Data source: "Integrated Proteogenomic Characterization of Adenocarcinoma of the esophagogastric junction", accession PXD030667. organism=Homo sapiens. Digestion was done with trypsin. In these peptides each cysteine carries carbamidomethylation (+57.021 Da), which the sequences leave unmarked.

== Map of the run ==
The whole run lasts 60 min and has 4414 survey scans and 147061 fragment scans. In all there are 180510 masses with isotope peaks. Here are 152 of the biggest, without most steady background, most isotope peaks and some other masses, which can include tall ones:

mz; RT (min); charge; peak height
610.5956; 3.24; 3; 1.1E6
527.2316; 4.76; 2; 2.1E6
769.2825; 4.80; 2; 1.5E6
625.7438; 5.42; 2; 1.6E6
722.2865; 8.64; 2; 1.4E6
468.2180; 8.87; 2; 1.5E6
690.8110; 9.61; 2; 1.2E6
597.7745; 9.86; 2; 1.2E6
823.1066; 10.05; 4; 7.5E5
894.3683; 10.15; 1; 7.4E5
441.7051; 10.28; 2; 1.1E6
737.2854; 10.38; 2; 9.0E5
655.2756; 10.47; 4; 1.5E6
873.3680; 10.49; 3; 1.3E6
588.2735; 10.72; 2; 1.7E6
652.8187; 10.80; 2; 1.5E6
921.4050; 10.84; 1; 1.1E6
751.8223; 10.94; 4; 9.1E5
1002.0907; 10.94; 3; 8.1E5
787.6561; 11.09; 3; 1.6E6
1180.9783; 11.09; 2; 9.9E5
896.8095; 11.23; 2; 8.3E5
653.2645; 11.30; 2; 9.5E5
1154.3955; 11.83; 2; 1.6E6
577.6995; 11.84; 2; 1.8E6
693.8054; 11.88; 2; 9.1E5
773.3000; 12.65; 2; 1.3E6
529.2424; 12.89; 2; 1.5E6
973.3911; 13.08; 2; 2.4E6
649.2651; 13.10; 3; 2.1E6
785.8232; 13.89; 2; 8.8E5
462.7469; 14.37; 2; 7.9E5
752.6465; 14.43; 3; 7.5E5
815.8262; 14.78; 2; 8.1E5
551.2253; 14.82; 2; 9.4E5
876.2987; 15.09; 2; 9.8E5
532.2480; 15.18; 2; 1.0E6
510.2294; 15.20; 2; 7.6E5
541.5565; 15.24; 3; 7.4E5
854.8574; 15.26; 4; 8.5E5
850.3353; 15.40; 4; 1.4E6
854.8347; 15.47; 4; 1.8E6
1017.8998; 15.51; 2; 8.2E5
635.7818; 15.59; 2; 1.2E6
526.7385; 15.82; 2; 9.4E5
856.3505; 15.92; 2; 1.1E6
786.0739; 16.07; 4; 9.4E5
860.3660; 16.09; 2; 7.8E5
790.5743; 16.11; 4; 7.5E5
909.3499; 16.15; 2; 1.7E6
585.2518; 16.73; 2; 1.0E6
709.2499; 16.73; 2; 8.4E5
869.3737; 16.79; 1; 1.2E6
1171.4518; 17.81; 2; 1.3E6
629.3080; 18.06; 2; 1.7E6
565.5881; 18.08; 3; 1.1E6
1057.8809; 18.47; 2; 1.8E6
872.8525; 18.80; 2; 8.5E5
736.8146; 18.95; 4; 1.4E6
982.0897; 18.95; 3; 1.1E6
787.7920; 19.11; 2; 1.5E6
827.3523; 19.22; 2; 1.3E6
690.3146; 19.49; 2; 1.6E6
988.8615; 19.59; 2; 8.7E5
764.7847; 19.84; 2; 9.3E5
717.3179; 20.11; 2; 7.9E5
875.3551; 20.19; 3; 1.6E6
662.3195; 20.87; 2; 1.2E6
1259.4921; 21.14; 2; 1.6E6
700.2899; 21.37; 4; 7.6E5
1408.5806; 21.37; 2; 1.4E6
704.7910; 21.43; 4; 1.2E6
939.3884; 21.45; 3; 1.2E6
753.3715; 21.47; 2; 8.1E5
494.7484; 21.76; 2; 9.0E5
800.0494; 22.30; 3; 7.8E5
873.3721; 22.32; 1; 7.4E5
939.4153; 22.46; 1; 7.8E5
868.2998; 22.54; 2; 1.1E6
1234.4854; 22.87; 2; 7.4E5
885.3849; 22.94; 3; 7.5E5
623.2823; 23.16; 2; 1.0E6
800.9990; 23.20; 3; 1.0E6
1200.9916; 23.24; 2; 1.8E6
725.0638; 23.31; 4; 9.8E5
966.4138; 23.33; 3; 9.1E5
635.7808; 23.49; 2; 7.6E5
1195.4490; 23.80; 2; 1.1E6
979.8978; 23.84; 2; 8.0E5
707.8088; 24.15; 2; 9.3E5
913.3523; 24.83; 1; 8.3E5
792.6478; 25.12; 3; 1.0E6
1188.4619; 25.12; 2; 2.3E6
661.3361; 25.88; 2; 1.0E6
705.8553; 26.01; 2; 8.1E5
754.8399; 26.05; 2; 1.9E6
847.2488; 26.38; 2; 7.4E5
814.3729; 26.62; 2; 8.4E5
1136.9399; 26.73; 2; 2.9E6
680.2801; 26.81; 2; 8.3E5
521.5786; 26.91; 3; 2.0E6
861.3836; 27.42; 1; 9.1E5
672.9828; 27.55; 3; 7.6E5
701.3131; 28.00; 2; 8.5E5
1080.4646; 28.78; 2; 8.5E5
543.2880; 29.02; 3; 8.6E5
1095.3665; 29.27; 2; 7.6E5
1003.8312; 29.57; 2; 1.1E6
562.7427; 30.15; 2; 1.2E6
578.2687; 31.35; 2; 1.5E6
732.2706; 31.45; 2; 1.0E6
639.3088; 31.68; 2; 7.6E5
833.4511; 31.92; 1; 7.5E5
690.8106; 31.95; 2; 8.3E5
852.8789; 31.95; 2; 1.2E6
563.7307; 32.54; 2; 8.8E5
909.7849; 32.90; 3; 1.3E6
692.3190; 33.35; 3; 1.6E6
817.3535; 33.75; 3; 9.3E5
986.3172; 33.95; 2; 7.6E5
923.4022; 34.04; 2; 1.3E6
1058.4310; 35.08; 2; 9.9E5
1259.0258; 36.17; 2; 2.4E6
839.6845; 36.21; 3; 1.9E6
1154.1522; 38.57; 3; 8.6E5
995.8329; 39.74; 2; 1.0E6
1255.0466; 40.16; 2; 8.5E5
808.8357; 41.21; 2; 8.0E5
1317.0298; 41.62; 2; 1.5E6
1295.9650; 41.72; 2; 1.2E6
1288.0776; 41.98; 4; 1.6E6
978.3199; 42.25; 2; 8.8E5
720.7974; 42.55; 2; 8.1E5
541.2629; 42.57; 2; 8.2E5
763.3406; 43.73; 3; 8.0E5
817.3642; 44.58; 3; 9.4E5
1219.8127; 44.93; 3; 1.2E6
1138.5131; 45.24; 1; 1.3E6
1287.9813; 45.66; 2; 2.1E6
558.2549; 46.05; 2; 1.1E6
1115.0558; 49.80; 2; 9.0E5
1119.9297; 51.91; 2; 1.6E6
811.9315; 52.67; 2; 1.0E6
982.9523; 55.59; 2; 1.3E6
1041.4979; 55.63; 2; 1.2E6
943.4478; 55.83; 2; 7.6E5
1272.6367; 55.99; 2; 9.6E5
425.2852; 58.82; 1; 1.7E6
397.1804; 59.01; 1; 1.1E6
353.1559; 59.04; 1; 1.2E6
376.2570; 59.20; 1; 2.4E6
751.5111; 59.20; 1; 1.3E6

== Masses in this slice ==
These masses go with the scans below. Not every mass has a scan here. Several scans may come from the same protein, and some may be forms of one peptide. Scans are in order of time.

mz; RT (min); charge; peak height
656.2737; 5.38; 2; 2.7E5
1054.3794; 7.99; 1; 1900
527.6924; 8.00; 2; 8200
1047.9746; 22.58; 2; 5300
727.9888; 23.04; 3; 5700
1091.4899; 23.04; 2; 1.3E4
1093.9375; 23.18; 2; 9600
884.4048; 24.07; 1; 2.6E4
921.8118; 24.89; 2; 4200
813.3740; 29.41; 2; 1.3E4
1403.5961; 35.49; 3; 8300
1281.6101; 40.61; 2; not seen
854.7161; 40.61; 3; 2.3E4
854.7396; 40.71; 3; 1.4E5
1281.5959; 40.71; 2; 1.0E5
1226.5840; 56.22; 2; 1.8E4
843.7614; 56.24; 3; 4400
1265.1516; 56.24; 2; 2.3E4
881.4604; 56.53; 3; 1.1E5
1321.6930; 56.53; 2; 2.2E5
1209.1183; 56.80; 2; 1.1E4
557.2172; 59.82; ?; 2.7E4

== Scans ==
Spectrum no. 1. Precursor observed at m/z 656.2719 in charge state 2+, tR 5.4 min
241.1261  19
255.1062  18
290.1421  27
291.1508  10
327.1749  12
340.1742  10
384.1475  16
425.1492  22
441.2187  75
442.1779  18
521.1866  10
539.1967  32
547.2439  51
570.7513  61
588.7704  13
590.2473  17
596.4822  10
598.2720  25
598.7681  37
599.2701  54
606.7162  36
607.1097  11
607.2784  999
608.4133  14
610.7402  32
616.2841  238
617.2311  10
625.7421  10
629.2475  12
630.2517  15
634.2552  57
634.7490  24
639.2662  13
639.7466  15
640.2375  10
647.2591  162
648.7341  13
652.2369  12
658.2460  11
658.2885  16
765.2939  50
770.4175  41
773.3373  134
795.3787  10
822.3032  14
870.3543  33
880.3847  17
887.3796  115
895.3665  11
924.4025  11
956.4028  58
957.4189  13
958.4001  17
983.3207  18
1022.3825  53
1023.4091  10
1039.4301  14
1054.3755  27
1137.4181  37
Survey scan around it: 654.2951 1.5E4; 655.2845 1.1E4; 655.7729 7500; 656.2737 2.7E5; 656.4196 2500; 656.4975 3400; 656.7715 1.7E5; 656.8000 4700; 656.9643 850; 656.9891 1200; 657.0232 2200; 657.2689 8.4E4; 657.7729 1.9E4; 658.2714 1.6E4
Fragment ions: 290.1421 (y2 +DR), 547.2439 (y5 +GAE), 773.3373 (y7 +PE), 887.3796 (y8 +N), 1054.3755 (y9 +S(+79.97)), 425.1492 (b3 +TRS(+79.97)), 539.1967 (b4 +N), 765.2939 (b6 +PE), 822.3032 (b7 +G), 1022.3825 (b9 +AE), 1137.4181 (b10 +D), 658.2885 (y6-H2O), 870.3543 (y8-NH3), 956.4028 (y9-H3PO4), 241.1261 (b2-NH3), 327.1749 (b3-H3PO4), 441.2187 (b4-H3PO4), 521.1866 (b4-H2O), 795.3787 (b8-H3PO4), 924.4025 (b9-H3PO4), 1039.4301 (b10-H3PO4), 607.2784 (p-H3PO4(2+)), 647.2591 (p-H2O(2+))
What it could be: {"TRS(+79.97)NPEGAEDR": 0.99}
Source protein: BRISC and BRCA1-A complex member 1 (BABAM1, Q9NWV8)

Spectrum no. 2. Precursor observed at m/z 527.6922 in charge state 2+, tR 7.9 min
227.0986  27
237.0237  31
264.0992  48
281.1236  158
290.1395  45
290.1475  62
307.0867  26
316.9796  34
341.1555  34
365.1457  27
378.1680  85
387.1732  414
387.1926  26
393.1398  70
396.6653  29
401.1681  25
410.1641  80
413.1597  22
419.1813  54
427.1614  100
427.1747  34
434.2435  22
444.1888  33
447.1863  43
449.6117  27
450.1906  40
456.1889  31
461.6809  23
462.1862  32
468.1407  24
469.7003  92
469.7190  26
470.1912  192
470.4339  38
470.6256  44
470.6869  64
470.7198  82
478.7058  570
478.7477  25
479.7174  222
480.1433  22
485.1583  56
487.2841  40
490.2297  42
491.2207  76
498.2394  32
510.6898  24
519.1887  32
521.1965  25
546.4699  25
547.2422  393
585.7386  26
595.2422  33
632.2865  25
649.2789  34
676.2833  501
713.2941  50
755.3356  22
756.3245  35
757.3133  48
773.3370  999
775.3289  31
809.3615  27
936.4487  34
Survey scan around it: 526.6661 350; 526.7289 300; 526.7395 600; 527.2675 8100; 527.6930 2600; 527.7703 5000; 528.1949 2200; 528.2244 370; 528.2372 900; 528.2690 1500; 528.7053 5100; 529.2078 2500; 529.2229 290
Against scan 1, the neutral mass is about 257.16 Da lighter. Recurring here: that scan's y2, y5 and y7.
Fragment ions: 290.1475 (y2 +DR), 419.1813 (y3 +E), 490.2297 (y4 +A), 547.2422 (y5 +G), 676.2833 (y6 +E), 773.3370 (y7 +P), 387.1732 (y7(2+)), 444.1888 (y8(2+) +N), 401.1681 (y3-H2O), 755.3356 (y7-H2O), 756.3245 (y7-NH3), 378.1680 (y7-H2O(2+)), 281.1236 (b3-H3PO4), 410.1641 (b4-H3PO4), 478.7058 (p-H3PO4(2+)), 519.1887 (p-NH3(2+)), 227.0986 (int. PE)
What it could be: {"S(+79.97)NPEGAEDR": 0.99}
Source protein: BRISC and BRCA1-A complex member 1 (BABAM1, Q9NWV8)

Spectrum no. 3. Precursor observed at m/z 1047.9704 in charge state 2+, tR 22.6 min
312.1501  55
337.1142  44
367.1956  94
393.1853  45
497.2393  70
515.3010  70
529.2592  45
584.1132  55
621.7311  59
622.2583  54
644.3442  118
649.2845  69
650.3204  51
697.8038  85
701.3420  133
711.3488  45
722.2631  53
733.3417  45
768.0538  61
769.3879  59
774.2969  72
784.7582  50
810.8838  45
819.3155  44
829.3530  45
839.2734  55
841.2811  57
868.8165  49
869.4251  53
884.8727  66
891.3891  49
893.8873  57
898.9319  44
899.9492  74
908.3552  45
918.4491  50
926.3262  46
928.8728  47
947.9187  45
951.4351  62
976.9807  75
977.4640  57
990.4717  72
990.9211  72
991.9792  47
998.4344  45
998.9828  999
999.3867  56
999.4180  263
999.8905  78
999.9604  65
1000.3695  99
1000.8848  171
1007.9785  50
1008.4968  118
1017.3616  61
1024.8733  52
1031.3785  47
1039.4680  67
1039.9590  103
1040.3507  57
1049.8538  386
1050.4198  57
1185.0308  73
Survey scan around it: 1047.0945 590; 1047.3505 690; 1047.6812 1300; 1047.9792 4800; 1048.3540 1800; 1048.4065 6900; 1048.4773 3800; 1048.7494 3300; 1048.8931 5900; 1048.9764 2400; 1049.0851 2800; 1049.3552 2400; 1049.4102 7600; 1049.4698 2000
Fragment ions: 515.3010 (y4), 644.3442 (y5 +E), 649.2845 (y11(2+)), 697.8038 (y12(2+) +P), 947.9187 (y18(2+)), 701.3420 (b8), 869.4251 (b10 +PA), 769.3879 (y15-H3PO4(2+)), 898.9319 (y18-H3PO4(2+)), 998.9828 (p-H3PO4(2+)), 1039.4680 (p-NH3(2+))
What it could be: {"AEGTTGLAPAGQTS(+79.97)EESRPR": 0.55, "AEGTTGLAPAGQT(+79.97)SEESRPR": 0.25, "anything else": 0.20}
The peaks do not settle the modification site.
Source protein: Tenascin-X (TNXB, P22105) (or a close relative), if the peptide is right

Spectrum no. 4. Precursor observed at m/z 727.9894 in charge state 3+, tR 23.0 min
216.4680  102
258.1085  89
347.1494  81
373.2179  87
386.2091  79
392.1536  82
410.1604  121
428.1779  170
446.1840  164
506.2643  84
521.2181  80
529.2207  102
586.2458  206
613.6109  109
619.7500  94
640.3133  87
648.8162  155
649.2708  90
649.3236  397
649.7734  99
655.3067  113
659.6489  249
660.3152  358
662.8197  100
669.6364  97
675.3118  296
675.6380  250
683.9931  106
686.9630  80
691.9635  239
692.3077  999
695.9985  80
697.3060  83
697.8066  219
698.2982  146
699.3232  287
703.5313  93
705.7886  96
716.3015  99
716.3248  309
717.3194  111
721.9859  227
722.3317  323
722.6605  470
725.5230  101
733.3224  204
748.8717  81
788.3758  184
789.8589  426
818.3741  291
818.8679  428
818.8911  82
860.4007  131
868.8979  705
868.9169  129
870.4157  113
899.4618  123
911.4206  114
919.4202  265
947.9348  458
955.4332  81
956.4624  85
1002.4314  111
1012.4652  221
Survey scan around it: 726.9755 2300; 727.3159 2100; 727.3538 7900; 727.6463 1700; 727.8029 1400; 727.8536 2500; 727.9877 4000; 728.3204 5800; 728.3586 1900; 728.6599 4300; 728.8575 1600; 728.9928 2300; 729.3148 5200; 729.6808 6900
Fragment ions: 521.2181 (y8(2+)), 649.2708 (y11(2+) +AGQ), 697.8066 (y12(2+) +P), 733.3224 (y13(2+) +A), 789.8589 (y14(2+) +L), 818.3741 (y15(2+) +G), 868.8979 (y16(2+) +T), 919.4202 (y17(2+) +T), 947.9348 (y18(2+) +G), 1012.4652 (y19(2+) +E), 446.1840 (b5), 788.3758 (b9), 956.4624 (b11 +PA), 648.8162 (y12-H3PO4(2+)), 428.1779 (b5-H2O), 529.2207 (b6-H2O), 586.2458 (b7-H2O), 699.3232 (b8-H2O), 955.4332 (b20-H3PO4(2+)), 721.9859 (p-H2O(3+)), 258.1085 (int. AEG), 649.7734 (y11(2+) iso1)
What it could be: {"SAEGTTGLAPAGQTSEES(+79.97)RPR": 0.45, "SAEGTTGLAPAGQTS(+79.97)EESRPR": 0.35, "SAEGTTGLAPAGQT(+79.97)SEESRPR": 0.20}
The peaks do not settle the modification site.
Source protein: Tenascin-X (TNXB, P22105) (or a close relative)

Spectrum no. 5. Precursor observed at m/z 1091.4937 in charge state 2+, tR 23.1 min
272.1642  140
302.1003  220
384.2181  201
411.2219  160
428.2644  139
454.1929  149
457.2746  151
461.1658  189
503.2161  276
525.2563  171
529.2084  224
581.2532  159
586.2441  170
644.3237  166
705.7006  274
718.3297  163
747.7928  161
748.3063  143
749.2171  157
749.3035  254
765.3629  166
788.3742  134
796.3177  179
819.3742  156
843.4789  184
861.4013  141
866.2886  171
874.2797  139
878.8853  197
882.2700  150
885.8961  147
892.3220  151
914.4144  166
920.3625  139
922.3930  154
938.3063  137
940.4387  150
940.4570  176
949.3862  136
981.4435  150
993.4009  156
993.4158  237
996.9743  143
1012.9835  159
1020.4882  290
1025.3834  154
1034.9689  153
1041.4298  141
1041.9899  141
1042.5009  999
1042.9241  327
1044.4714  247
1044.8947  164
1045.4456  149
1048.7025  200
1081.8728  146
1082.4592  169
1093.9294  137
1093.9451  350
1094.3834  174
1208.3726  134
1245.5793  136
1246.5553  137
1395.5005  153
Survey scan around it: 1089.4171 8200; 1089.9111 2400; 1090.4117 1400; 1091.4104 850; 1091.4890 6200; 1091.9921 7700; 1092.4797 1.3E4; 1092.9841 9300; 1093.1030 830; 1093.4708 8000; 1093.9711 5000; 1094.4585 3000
Fragment ions: 428.2644 (y3 +RPR), 1041.4298 (y8), 788.3742 (b9), 922.3930 (y7-H2O), 586.2441 (b7-H2O), 1042.5009 (p-H3PO4(2+))
What it could be: {"SAEGTTGLAPAGQTSEES(+79.97)RPR": 0.35, "SAEGTTGLAPAGQTS(+79.97)EESRPR": 0.15, "anything else": 0.50}
The peaks do not settle the modification site.
Source protein: Tenascin-X (TNXB, P22105) (or a close relative), if the peptide is right

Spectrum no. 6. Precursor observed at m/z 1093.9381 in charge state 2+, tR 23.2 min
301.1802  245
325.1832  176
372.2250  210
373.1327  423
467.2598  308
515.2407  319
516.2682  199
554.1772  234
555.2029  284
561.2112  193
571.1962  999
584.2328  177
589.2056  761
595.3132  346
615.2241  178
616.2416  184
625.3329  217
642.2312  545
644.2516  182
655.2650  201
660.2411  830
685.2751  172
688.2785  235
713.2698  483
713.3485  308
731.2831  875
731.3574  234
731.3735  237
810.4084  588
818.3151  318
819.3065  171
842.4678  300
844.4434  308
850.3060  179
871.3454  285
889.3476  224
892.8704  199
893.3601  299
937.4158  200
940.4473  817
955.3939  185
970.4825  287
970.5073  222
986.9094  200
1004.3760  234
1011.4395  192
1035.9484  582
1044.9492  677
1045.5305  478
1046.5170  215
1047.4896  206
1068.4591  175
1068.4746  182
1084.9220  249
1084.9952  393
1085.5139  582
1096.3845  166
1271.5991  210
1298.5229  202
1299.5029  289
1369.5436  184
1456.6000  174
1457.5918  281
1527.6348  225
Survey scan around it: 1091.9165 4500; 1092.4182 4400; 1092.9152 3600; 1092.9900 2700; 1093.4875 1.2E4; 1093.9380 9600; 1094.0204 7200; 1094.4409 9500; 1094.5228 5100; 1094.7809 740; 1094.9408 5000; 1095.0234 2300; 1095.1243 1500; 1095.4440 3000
Fragment ions: 372.2250 (y4), 516.2682 (y6 +SG), 731.3735 (y8 +NT), 844.4434 (y9 +L), 1011.4395 (y10 +S(+79.97)), 1068.4746 (y11 +G), 1298.5229 (y13 +DD), 1369.5436 (y14 +A), 685.2751 (y14(2+)), 1456.6000 (y15 +S), 1527.6348 (y16 +A), 892.8704 (y19(2+) +GEA), 589.2056 (b6), 660.2411 (b7 +A), 731.2831 (b8 +A), 818.3151 (b9 +S), 889.3476 (b10 +A), 1004.3760 (b11 +D), 713.3485 (y8-H2O), 970.5073 (y11-H3PO4), 1085.5139 (y12-H3PO4), 1271.5991 (y14-H3PO4), 571.1962 (b6-H2O), 642.2312 (b7-H2O), 713.2698 (b8-H2O), 871.3454 (b10-H2O), 561.2112 (a6), 1044.9492 (p-H3PO4(2+)), 1084.9220 (p-H2O(2+)), 373.1327 (int. EGEG), 1457.5918 (y15 iso1)
What it could be: {"SEGEGEAASADDGS(+79.97)LNTSGAGPK": 0.85, "SEGEGEAASADDGSLNT(+79.97)SGAGPK": 0.10}
The peaks do not settle the modification site.
Source protein: BRISC and BRCA1-A complex member 1 (BABAM1, Q9NWV8)

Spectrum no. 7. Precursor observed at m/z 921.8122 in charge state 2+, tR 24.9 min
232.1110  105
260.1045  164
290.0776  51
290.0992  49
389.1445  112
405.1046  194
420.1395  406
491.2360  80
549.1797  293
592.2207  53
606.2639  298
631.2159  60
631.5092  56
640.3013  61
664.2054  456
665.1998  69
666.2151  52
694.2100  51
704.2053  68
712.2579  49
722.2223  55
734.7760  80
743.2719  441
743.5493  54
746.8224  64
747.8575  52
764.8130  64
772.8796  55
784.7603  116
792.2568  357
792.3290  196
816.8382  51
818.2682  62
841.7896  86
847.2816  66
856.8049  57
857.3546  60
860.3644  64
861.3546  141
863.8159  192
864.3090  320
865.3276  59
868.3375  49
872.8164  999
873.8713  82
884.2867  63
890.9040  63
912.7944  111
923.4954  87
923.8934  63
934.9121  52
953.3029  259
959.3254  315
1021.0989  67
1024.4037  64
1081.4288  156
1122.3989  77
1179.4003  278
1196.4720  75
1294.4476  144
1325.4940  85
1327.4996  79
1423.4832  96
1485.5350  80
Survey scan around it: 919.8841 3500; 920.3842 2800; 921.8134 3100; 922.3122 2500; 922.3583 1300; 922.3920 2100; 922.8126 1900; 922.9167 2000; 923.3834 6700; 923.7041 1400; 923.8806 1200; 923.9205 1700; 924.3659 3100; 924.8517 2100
Fragment ions: 491.2360 (y4), 606.2639 (y5 +D), 792.3290 (y7 +GE), 959.3254 (y8 +S(+79.97)), 1122.3989 (y9 +Y), 1179.4003 (y10 +G), 1294.4476 (y11 +D), 1423.4832 (y12 +E), 712.2579 (y12(2+)), 792.2568 (y13(2+) +C), 841.7896 (y14(2+) +V), 260.1045 (b2 +CV), 420.1395 (b3 +C), 549.1797 (b4 +E), 664.2054 (b5 +D), 884.2867 (b7 +GY), 861.3546 (y8-H3PO4), 1024.4037 (y9-H3PO4), 1081.4288 (y10-H3PO4), 1196.4720 (y11-H3PO4), 1325.4940 (y12-H3PO4), 1485.5350 (y13-H3PO4), 743.2719 (y13-H3PO4(2+)), 953.3029 (b8-H3PO4), 232.1110 (a2), 872.8164 (p-H3PO4(2+)), 912.7944 (p-H2O(2+)), 290.0776 (int. CE), 405.1046 (int. CED)
What it could be: {"CVCEDGYS(+79.97)GEDCGVR": 0.99}
Source protein: Tenascin-X (TNXB, P22105)

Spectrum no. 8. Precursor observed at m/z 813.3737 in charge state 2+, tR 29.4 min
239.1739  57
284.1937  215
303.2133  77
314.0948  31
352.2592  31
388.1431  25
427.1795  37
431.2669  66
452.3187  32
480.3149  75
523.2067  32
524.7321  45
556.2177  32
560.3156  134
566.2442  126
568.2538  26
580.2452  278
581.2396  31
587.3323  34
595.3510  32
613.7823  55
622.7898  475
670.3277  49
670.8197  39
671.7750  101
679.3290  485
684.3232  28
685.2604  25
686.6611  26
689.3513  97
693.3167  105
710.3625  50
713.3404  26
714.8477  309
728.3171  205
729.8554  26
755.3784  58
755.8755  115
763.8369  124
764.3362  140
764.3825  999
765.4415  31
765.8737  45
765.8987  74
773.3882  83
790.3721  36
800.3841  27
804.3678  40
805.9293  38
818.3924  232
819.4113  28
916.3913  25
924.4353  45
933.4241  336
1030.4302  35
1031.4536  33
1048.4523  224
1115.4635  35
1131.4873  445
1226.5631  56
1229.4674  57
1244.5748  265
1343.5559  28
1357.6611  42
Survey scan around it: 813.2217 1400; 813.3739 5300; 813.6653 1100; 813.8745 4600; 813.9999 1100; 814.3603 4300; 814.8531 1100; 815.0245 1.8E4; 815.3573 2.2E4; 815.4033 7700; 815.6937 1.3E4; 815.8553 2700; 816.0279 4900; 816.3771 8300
Fragment ions: 303.2133 (y2 +KR), 431.2669 (y3 +Q), 560.3156 (y4 +E), 689.3513 (y5 +E), 818.3924 (y6 +E), 933.4241 (y7 +D), 1048.4523 (y8 +D), 524.7321 (y8(2+)), 1229.4674 (y9 +T(+79.97)), 671.7750 (y10(2+) +L), 728.3171 (y11(2+) +I), 763.8369 (y12(2+) +A), 284.1937 (b3 +VAI), 693.3167 (b6 +LT(+79.97)D), 800.3841 (y6-H2O), 916.3913 (y7-NH3), 1030.4302 (y8-H2O), 1131.4873 (y9-H3PO4), 566.2442 (y9-H3PO4(2+)), 1244.5748 (y10-H3PO4), 622.7898 (y10-H3PO4(2+)), 1357.6611 (y11-H3PO4), 679.3290 (y11-H3PO4(2+)), 714.8477 (y12-H3PO4(2+)), 480.3149 (b5-H3PO4), 595.3510 (b6-H3PO4), 710.3625 (b7-H3PO4), 764.3825 (p-H3PO4(2+)), 804.3678 (p-H2O(2+)), 764.3362 (y12(2+) iso1)
What it could be: {"VAILT(+79.97)DDEEEQKR": 0.99}
Source protein: Major facilitator superfamily domain-containing protein 6 (MFSD6, Q6ZSS7)

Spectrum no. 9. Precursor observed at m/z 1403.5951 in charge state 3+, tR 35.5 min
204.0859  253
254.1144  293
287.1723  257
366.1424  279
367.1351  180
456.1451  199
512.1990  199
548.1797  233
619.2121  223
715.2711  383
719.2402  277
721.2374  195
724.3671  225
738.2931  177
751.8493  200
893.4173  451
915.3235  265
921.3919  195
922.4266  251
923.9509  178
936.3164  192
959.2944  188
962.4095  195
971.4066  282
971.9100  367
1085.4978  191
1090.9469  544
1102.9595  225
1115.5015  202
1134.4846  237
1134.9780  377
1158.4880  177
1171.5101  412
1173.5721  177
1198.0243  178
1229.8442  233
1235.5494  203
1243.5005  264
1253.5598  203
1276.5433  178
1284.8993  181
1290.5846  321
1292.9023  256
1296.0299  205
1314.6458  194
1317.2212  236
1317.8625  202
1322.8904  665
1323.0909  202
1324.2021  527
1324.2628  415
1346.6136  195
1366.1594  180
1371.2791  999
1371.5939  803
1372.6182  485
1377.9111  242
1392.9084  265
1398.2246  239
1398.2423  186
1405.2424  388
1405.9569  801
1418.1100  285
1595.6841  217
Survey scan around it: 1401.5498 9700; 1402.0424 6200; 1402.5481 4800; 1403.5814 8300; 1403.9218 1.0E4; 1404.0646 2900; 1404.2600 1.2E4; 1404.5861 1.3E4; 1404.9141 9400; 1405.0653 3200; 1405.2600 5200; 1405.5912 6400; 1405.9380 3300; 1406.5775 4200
Fragment ions: 724.3671 (y8), 971.4066 (y18(2+)), 1323.0909 (y25(2+)), 1595.6841 (y30(2+)), 1322.8904 (y38(3+)), 719.2402 (b6), 1134.4846 (b22(2+)), 962.4095 (y18-H2O(2+)), 915.3235 (b9-NH3), 921.3919 (b10-H3PO4), 1085.4978 (b22-H3PO4(2+)), 971.9100 (y18(2+) iso1), 1134.9780 (b22(2+) iso1)
What it could be: {"NQPS(+79.97)PDAAASQTQTSPAHPSVDPCTEESEEQQAQLAAGGH": 0.55, "anything else": 0.45}
Source protein: Major facilitator superfamily domain-containing protein 6 (MFSD6, Q6ZSS7), if the peptide is right

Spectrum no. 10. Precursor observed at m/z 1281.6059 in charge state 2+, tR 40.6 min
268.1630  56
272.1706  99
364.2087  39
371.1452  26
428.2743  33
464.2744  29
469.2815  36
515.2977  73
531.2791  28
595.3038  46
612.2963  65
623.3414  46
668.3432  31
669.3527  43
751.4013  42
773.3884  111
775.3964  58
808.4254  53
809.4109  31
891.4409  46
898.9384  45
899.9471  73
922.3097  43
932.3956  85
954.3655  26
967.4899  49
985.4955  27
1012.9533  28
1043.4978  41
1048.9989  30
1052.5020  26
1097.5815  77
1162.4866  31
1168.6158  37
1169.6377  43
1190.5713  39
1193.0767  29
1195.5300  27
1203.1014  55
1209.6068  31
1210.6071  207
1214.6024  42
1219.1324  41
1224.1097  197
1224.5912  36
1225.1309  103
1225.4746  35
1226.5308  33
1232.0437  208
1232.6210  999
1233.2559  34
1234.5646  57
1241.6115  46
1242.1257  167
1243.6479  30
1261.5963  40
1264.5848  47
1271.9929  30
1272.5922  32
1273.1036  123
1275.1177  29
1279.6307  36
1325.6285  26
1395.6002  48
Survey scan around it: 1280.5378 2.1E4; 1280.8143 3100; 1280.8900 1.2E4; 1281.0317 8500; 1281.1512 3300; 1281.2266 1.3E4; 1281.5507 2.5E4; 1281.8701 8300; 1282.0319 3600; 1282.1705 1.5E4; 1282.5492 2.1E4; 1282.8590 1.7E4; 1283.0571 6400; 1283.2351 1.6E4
Fragment ions: 272.1706 (y2 +PR), 428.2743 (y3 +R), 515.2977 (y4 +S), 773.3884 (y6 +EE), 1226.5308 (y10), 268.1630 (b3 +LGP), 1097.5815 (b12), 1168.6158 (b13 +A), 898.9384 (y18-H3PO4(2+)), 808.4254 (b9-H2O), 1232.6210 (p-H3PO4(2+)), 1272.5922 (p-H2O(2+)), 1273.1036 (p-NH3(2+))
What it could be: {"LGPLSAEGTTGLAPAGQTS(+79.97)EESRPR": 0.70, "LGPLSAEGTTGLAPAGQT(+79.97)SEESRPR": 0.15, "anything else": 0.15}
The peaks do not settle the modification site.
Source protein: Tenascin-X (TNXB, P22105) (or a close relative)

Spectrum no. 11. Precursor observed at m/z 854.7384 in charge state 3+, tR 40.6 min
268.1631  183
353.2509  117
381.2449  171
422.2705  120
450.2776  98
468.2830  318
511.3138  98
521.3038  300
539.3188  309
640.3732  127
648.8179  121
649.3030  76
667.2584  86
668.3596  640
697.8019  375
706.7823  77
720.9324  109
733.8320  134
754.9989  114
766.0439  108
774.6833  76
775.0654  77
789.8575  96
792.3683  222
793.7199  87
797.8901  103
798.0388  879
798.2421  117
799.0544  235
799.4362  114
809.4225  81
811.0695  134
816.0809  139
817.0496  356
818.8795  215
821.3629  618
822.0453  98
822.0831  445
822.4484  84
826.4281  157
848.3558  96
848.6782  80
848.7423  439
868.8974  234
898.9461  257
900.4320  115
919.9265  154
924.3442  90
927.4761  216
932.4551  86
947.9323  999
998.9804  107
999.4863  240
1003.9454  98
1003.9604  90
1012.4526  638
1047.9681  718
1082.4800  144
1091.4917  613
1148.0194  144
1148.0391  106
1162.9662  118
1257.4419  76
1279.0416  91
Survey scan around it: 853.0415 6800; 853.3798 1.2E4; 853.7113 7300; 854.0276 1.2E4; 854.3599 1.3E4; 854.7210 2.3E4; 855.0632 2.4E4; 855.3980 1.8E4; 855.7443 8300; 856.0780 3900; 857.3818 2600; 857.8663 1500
Fragment ions: 697.8019 (y12(2+)), 789.8575 (y14(2+) +LA), 868.8974 (y16(2+) +TG), 947.9323 (y18(2+) +GT), 1012.4526 (y19(2+) +E), 1047.9681 (y20(2+) +A), 1091.4917 (y21(2+) +S), 1148.0391 (y22(2+) +L), 798.0388 (y23(3+) +P), 817.0496 (y24(3+) +G), 268.1631 (b3 +LGP), 381.2449 (b4 +L), 468.2830 (b5 +S), 539.3188 (b6 +A), 668.3596 (b7 +E), 826.4281 (b9 +GT), 927.4761 (b10 +T), 648.8179 (y12-H3PO4(2+)), 898.9461 (y18-H3PO4(2+)), 1003.9454 (y19-NH3(2+)), 998.9804 (y20-H3PO4(2+)), 1082.4800 (y21-H2O(2+)), 450.2776 (b5-H2O), 521.3038 (b6-H2O), 353.2509 (a4), 822.0831 (p-H3PO4(3+)), 848.7423 (p-H2O(3+)), 999.4863 (y20-H3PO4(2+) iso1)
What it could be: {"LGPLSAEGTTGLAPAGQTSEES(+79.97)RPR": 0.40, "LGPLSAEGTTGLAPAGQTS(+79.97)EESRPR": 0.35, "LGPLSAEGTTGLAPAGQT(+79.97)SEESRPR": 0.15}
The peaks do not settle the modification site.
Source protein: Tenascin-X (TNXB, P22105) (or a close relative)

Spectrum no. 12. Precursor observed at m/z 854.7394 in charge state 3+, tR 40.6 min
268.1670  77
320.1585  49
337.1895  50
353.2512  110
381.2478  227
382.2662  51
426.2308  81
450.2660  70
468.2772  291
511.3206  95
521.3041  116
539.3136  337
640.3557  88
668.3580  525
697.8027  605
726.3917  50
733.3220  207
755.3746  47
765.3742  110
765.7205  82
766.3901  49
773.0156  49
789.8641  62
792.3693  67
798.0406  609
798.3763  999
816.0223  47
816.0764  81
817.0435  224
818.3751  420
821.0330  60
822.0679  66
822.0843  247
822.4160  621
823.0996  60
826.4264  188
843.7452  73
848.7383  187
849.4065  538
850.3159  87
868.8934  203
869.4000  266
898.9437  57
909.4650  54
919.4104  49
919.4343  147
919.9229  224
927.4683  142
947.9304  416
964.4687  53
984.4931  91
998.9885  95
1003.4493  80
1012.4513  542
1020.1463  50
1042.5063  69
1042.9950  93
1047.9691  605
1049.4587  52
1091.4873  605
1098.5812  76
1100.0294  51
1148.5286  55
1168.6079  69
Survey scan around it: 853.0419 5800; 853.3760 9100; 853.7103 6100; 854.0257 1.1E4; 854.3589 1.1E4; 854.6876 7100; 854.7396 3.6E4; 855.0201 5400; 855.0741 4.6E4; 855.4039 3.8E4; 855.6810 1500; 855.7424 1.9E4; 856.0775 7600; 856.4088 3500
Fragment ions: 697.8027 (y12(2+)), 733.3220 (y13(2+) +A), 789.8641 (y14(2+) +L), 818.3751 (y15(2+) +G), 868.8934 (y16(2+) +T), 947.9304 (y18(2+) +GT), 1012.4513 (y19(2+) +E), 1047.9691 (y20(2+) +A), 1091.4873 (y21(2+) +S), 798.0406 (y23(3+) +PL), 817.0435 (y24(3+) +G), 268.1670 (b3 +LGP), 381.2478 (b4 +L), 468.2772 (b5 +S), 539.3136 (b6 +A), 668.3580 (b7 +E), 826.4264 (b9 +GT), 927.4683 (b10 +T), 984.4931 (b11 +G), 1168.6079 (b13 +LA), 755.3746 (y6-H3PO4), 898.9437 (y18-H3PO4(2+)), 1003.4493 (y19-H2O(2+)), 998.9885 (y20-H3PO4(2+)), 1042.5063 (y21-H3PO4(2+)), 450.2660 (b5-H2O), 521.3041 (b6-H2O), 909.4650 (b10-H2O), 353.2512 (a4), 511.3206 (a6), 822.0843 (p-H3PO4(3+)), 848.7383 (p-H2O(3+)), 798.3763 (y23(3+) iso1), 822.4160 (p-H3PO4(3+) iso1), 869.4000 (y16(2+) iso1)
What it could be: {"LGPLSAEGTTGLAPAGQTSEES(+79.97)RPR": 0.50, "LGPLSAEGTTGLAPAGQTS(+79.97)EESRPR": 0.35, "LGPLSAEGTTGLAPAGQT(+79.97)SEESRPR": 0.15}
The peaks do not settle the modification site.
Source protein: Tenascin-X (TNXB, P22105) (or a close relative)

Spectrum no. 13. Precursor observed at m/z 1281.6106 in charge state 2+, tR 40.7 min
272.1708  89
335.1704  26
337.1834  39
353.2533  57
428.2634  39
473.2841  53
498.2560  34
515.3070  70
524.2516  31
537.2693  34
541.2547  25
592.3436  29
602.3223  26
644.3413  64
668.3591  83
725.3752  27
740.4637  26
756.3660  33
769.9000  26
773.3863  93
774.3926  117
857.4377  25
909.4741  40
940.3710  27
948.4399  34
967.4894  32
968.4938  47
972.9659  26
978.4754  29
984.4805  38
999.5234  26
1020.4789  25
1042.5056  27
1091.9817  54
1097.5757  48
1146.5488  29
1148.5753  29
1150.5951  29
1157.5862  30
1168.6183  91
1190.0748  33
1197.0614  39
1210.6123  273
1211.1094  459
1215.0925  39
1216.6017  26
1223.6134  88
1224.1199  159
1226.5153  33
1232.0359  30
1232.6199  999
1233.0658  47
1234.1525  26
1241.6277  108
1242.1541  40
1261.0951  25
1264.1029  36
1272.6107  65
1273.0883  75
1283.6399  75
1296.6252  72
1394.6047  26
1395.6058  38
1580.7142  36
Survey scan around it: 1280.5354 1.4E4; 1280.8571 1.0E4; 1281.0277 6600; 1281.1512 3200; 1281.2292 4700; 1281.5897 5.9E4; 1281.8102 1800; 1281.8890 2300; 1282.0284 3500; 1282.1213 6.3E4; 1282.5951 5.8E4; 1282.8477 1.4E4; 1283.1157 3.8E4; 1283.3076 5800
Fragment ions: 272.1708 (y2 +PR), 515.3070 (y4 +SR), 644.3413 (y5 +E), 773.3863 (y6 +E), 940.3710 (y7 +S(+79.97)), 1226.5153 (y10 +GQT), 1394.6047 (y12 +PA), 668.3591 (b7), 725.3752 (b8 +G), 984.4805 (b11 +TTG), 1097.5757 (b12 +L), 1168.6183 (b13 +A), 756.3660 (y6-NH3), 1296.6252 (y12-H3PO4), 1042.5056 (y21-H3PO4(2+)), 909.4741 (b10-H2O), 1150.5951 (b13-H2O), 1232.6199 (p-H3PO4(2+)), 1272.6107 (p-H2O(2+)), 1273.0883 (p-NH3(2+)), 498.2560 (int. PLSAE), 1395.6058 (y12 iso1)
What it could be: {"LGPLSAEGTTGLAPAGQTS(+79.97)EESRPR": 0.80, "LGPLSAEGTTGLAPAGQT(+79.97)SEESRPR": 0.20}
The peaks do not settle the modification site.
Source protein: Tenascin-X (TNXB, P22105) (or a close relative)

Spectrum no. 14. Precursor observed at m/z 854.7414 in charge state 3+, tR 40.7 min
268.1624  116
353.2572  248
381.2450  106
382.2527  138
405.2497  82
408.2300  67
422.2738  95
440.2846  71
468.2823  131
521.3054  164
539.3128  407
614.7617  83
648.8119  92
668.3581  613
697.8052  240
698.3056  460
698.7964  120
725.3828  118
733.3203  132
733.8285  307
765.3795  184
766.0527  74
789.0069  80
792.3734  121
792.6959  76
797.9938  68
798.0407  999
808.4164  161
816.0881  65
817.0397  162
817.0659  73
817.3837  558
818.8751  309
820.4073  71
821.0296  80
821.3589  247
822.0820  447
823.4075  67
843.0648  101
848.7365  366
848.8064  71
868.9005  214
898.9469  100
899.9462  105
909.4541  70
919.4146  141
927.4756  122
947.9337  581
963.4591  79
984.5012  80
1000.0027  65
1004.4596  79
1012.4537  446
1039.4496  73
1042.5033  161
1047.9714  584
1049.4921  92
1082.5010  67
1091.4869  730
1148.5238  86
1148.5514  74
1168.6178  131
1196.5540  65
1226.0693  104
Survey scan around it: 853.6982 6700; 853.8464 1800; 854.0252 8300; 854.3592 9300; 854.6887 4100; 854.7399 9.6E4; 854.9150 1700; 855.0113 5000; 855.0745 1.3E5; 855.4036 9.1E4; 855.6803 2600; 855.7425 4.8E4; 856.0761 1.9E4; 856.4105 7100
Fragment ions: 697.8052 (y12(2+)), 733.3203 (y13(2+) +A), 868.9005 (y16(2+) +TGL), 919.4146 (y17(2+) +T), 947.9337 (y18(2+) +G), 1012.4537 (y19(2+) +E), 1047.9714 (y20(2+) +A), 1091.4869 (y21(2+) +S), 1196.5540 (y23(2+) +PL), 798.0407 (y23(3+)), 268.1624 (b3 +LGP), 381.2450 (b4 +L), 468.2823 (b5 +S), 539.3128 (b6 +A), 668.3581 (b7 +E), 725.3828 (b8 +G), 927.4756 (b10 +TT), 984.5012 (b11 +G), 1168.6178 (b13 +LA), 648.8119 (y12-H3PO4(2+)), 898.9469 (y18-H3PO4(2+)), 963.4591 (y19-H3PO4(2+)), 1039.4496 (y20-NH3(2+)), 1042.5033 (y21-H3PO4(2+)), 521.3054 (b6-H2O), 808.4164 (b9-H2O), 909.4541 (b10-H2O), 440.2846 (a5), 822.0820 (p-H3PO4(3+)), 848.7365 (p-H2O(3+))
What it could be: {"LGPLSAEGTTGLAPAGQTSEES(+79.97)RPR": 0.45, "LGPLSAEGTTGLAPAGQTS(+79.97)EESRPR": 0.40, "LGPLSAEGTTGLAPAGQT(+79.97)SEESRPR": 0.15}
The peaks do not settle the modification site.
Source protein: Tenascin-X (TNXB, P22105) (or a close relative)

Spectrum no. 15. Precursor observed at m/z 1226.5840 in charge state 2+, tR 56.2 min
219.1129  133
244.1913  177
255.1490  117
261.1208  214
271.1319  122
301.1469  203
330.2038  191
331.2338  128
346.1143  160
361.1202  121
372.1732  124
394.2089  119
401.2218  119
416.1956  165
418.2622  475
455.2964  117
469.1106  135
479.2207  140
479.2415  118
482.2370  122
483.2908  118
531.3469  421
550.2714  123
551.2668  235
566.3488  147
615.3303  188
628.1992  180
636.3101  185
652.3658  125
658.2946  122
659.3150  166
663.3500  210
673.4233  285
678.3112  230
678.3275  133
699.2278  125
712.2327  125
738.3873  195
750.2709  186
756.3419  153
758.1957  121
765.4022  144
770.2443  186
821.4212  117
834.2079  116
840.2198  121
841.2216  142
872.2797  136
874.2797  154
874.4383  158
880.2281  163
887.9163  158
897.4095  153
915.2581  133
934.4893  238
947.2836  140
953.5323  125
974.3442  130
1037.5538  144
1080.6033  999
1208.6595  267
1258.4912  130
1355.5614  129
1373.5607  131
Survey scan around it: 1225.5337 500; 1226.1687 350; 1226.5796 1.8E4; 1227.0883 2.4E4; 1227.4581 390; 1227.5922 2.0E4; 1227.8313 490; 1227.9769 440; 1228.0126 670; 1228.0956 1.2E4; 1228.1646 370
Fragment ions: 331.2338 (y3 +ALK), 418.2622 (y4 +S), 531.3469 (y5 +I), 673.4233 (y7 +AA), 1080.6033 (y10 +PYF), 1208.6595 (y12 +GA), 483.2908 (b6), 455.2964 (a6), 346.1143 (int. GCQ), 663.3500 (int. PYFAAI)
What it could be: {"IGVVGGCQEYT(+79.97)GAPYFAAISALK": 0.75, "IGVVGGCQEY(+79.97)TGAPYFAAISALK": 0.15}
The peaks do not settle the modification site.
Source protein: ATP-dependent (S)-NAD(P)H-hydrate dehydratase (NAXD, Q8IW45)

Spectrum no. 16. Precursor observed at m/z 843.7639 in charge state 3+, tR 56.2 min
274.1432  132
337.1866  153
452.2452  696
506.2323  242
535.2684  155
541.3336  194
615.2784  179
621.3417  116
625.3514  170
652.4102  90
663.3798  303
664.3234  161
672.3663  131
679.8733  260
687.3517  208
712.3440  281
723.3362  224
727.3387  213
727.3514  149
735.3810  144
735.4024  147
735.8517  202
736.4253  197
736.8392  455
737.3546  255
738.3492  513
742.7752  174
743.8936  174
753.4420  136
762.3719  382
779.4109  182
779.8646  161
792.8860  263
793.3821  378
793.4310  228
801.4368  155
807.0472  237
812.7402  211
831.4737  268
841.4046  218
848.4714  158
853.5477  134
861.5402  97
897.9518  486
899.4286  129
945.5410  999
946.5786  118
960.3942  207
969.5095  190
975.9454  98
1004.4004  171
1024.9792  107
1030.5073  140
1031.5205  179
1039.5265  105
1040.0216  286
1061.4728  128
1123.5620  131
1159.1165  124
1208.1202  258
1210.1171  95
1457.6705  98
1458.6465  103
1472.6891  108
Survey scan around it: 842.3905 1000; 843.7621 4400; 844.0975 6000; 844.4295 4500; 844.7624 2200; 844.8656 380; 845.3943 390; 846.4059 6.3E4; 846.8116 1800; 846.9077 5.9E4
Fragment ions: 452.2452 (y5), 735.4024 (y8 +PSV), 848.4714 (y9 +L), 945.5410 (y10 +P), 1061.4728 (b10), 615.2784 (b12(2+) +PA), 792.8860 (b15(2+) +LEL), 841.4046 (b16(2+) +P), 897.9518 (b17(2+) +L), 1039.5265 (b20(2+) +PSV), 1123.5620 (b22(2+) +PA), 337.1866 (y4-H2O), 687.3517 (b14-H3PO4(2+)), 727.3387 (b14-H2O(2+)), 743.8936 (b15-H3PO4(2+)), 1030.5073 (b20-H2O(2+)), 793.3821 (b15(2+) iso1)
What it could be: {"KPS(+79.97)PAQAAETPALELPLPSVPAPAP": 0.70, "KPSPAQAAET(+79.97)PALELPLPSVPAPAP": 0.20}
The peaks do not settle the modification site.
Source protein: Negative elongation factor B (NELFB, Q8WX92)

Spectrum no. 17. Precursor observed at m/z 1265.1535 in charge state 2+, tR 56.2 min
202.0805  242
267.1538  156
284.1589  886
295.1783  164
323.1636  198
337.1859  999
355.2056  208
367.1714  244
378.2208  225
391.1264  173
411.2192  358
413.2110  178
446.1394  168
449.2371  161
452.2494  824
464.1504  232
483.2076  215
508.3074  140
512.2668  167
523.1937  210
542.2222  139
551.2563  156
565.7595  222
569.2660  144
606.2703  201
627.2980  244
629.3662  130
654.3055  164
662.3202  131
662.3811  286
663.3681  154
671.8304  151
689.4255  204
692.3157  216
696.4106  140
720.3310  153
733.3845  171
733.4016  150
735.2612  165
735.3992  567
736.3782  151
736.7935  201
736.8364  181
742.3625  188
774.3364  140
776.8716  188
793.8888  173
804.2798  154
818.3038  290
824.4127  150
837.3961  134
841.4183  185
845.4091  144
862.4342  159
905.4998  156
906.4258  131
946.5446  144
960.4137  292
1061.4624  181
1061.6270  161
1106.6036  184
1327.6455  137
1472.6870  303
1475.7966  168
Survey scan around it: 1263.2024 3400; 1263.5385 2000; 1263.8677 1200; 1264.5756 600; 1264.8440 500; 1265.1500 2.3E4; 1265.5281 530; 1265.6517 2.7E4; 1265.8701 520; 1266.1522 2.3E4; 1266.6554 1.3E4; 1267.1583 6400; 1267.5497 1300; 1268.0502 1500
Fragment ions: 284.1589 (y3 +PAP), 452.2494 (y5 +PA), 735.3992 (y8 +PSV), 960.4137 (b9), 1061.4624 (b10 +T), 671.8304 (b13(2+) +PAL), 841.4183 (b16(2+) +ELP), 337.1859 (y4-H2O), 295.1783 (b3-H3PO4), 733.4016 (b8-H3PO4), 862.4342 (b9-H3PO4), 606.2703 (b12-H2O(2+)), 411.2192 (int. PALE), 464.1504 (int. S(+79.97)PAQ)
What it could be: {"KPS(+79.97)PAQAAETPALELPLPSVPAPAP": 0.90}
Source protein: Negative elongation factor B (NELFB, Q8WX92)

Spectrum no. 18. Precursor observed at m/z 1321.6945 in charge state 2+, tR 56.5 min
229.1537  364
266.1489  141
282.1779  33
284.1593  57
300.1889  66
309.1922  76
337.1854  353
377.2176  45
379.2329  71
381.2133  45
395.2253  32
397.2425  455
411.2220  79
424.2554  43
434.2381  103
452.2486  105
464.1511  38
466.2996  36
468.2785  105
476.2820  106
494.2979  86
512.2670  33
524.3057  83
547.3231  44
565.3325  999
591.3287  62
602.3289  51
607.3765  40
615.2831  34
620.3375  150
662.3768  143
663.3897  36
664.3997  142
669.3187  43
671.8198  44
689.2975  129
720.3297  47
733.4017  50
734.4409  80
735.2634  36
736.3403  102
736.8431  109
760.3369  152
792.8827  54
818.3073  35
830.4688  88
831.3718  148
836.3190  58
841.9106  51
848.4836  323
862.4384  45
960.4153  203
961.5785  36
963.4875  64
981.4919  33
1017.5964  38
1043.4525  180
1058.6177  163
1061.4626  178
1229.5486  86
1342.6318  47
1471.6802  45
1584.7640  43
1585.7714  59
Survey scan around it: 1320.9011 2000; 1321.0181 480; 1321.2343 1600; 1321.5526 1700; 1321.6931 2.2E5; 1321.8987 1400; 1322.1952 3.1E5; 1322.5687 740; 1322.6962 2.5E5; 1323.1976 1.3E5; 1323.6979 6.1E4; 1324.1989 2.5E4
Relative to scan 17, this peptide measures about 113.08 Da heavier. Shared peaks include scan 17's b9, b10 and b13(2+). Shifted by that mass: that scan's y3 to 397.2425 (y4 here), y5 to 565.3325 (y6 here), y8 to 848.4836 (y9 here).
Fragment ions: 229.1537 (y2 +PL), 300.1889 (y3 +A), 397.2425 (y4 +P), 468.2785 (y5 +A), 565.3325 (y6 +P), 664.3997 (y7 +V), 848.4836 (y9 +PS), 1058.6177 (y11 +PL), 689.2975 (b6), 760.3369 (b7 +A), 831.3718 (b8 +A), 960.4153 (b9 +E), 1061.4626 (b10 +T), 1229.5486 (b12 +PA), 1342.6318 (b13 +L), 671.8198 (b13(2+)), 1471.6802 (b14 +E), 736.3403 (b14(2+)), 1584.7640 (b15 +L), 792.8827 (b15(2+)), 282.1779 (y3-H2O), 379.2329 (y4-H2O), 830.4688 (y9-H2O), 733.4017 (b8-H3PO4), 862.4384 (b9-H3PO4), 963.4875 (b10-H3PO4), 1043.4525 (b10-H2O), 266.1489 (int. PAP), 284.1593 (int. PSV), 337.1854 (int. PAPA), 381.2133 (int. PSVP), 395.2253 (int. PLPS), 411.2220 (int. PALE), 434.2381 (int. PAPAP), 452.2486 (int. PSVPA), 464.1511 (int. S(+79.97)PAQ), 494.2979 (int. PLPSV), 524.3057 (int. PALEL), 736.8431 (b14(2+) iso1), 1585.7714 (b15 iso1)
What it could be: {"KPS(+79.97)PAQAAETPALELPLPSVPAPAPL": 0.98}
Source protein: Negative elongation factor B (NELFB, Q8WX92)

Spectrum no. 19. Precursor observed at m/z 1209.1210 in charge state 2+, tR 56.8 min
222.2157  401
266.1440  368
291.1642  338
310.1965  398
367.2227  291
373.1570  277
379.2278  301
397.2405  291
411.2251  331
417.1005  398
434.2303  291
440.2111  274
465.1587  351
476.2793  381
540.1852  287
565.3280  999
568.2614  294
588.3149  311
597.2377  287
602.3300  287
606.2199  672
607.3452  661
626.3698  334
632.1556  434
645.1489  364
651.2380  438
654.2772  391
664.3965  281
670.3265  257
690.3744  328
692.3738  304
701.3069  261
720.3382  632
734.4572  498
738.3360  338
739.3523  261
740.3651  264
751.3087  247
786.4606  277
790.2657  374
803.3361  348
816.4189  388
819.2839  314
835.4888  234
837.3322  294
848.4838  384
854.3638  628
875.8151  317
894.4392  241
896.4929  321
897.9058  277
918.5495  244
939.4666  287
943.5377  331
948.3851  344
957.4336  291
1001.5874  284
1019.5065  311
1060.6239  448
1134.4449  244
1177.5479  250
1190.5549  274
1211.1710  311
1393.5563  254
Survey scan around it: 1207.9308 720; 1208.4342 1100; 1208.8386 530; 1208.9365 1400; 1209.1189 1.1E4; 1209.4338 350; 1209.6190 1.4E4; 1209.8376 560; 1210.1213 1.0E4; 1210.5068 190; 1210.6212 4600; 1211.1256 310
Relative to scan 18, the neutral mass is about 225.15 Da lighter. Recurring here: scan 18's y4, y6, y7 and y9. Shifted by that mass: scan 18's b8 to 606.2199 (b6 here).
Fragment ions: 397.2405 (y4), 565.3280 (y6 +PA), 664.3965 (y7 +V), 848.4838 (y9 +PS), 606.2199 (b6), 379.2278 (y4-H2O), 738.3360 (b8-H3PO4), 819.2839 (b8-NH3), 1019.5065 (b11-H3PO4)
What it could be: {"S(+79.97)PAQAAETPALELPLPSVPAPAPL": 0.60, "SPAQAAET(+79.97)PALELPLPSVPAPAPL": 0.15, "anything else": 0.25}
The peaks do not settle the modification site.
Source protein: Negative elongation factor B (NELFB, Q8WX92), if the peptide is right

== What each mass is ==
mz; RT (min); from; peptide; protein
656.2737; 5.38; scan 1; TRS(+79.97)NPEGAEDR; BABAM1
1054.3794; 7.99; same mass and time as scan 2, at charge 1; S(+79.97)NPEGAEDR; BABAM1
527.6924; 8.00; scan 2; S(+79.97)NPEGAEDR; BABAM1
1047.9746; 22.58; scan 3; AEGTTGLAPAGQTS(+79.97)EESRPR (uncertain); TNXB (or a close relative), if the peptide is right
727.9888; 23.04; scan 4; SAEGTTGLAPAGQTSEES(+79.97)RPR (site uncertain); TNXB (or a close relative)
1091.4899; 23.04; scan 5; SAEGTTGLAPAGQTSEES(+79.97)RPR (only a guess); TNXB (or a close relative), if the peptide is right
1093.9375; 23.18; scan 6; SEGEGEAASADDGS(+79.97)LNTSGAGPK (site uncertain); BABAM1
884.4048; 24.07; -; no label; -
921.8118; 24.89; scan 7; CVCEDGYS(+79.97)GEDCGVR; TNXB
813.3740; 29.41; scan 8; VAILT(+79.97)DDEEEQKR; MFSD6
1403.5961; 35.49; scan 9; NQPS(+79.97)PDAAASQTQTSPAHPSVDPCTEESEEQQAQLAAGGH (uncertain); MFSD6, if the peptide is right
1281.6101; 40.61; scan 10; LGPLSAEGTTGLAPAGQTS(+79.97)EESRPR (site uncertain); TNXB (or a close relative)
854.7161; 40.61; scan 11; LGPLSAEGTTGLAPAGQTSEES(+79.97)RPR (site uncertain); TNXB (or a close relative)
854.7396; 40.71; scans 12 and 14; LGPLSAEGTTGLAPAGQTSEES(+79.97)RPR (site uncertain); TNXB (or a close relative)
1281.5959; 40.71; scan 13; LGPLSAEGTTGLAPAGQTS(+79.97)EESRPR (site uncertain); TNXB (or a close relative)
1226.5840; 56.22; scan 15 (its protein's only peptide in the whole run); IGVVGGCQEYT(+79.97)GAPYFAAISALK (site uncertain); NAXD (rests on one peptide)
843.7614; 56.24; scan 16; KPS(+79.97)PAQAAETPALELPLPSVPAPAP (site uncertain); NELFB
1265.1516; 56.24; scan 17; KPS(+79.97)PAQAAETPALELPLPSVPAPAP; NELFB
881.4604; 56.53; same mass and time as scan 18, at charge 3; KPS(+79.97)PAQAAETPALELPLPSVPAPAPL; NELFB
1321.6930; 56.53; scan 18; KPS(+79.97)PAQAAETPALELPLPSVPAPAPL; NELFB
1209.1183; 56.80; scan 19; S(+79.97)PAQAAETPALELPLPSVPAPAPL (uncertain); NELFB, if the peptide is right
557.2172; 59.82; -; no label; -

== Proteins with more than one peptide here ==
- Scans 1, 2 and 6: 3 peptides of BRISC and BRCA1-A complex member 1 (BABAM1, Q9NWV8). These scans cover residues 27-37 and 49-71 of its 329 residues.
- Scans 4, 7, 10, 11, 12, 13 and 14: 3 peptides of Tenascin-X (TNXB, P22105). These scans cover residues 574-588 and 3633-3657 of its 4244 residues. 2 of the peptides could also come from a close relative. Scans 3 and 5 may belong here too.
- Scans 16, 17 and 18: 2 peptides of Negative elongation factor B (NELFB, Q8WX92). These scans cover residues 555-580 of its 580 residues. Scan 19 may belong here too.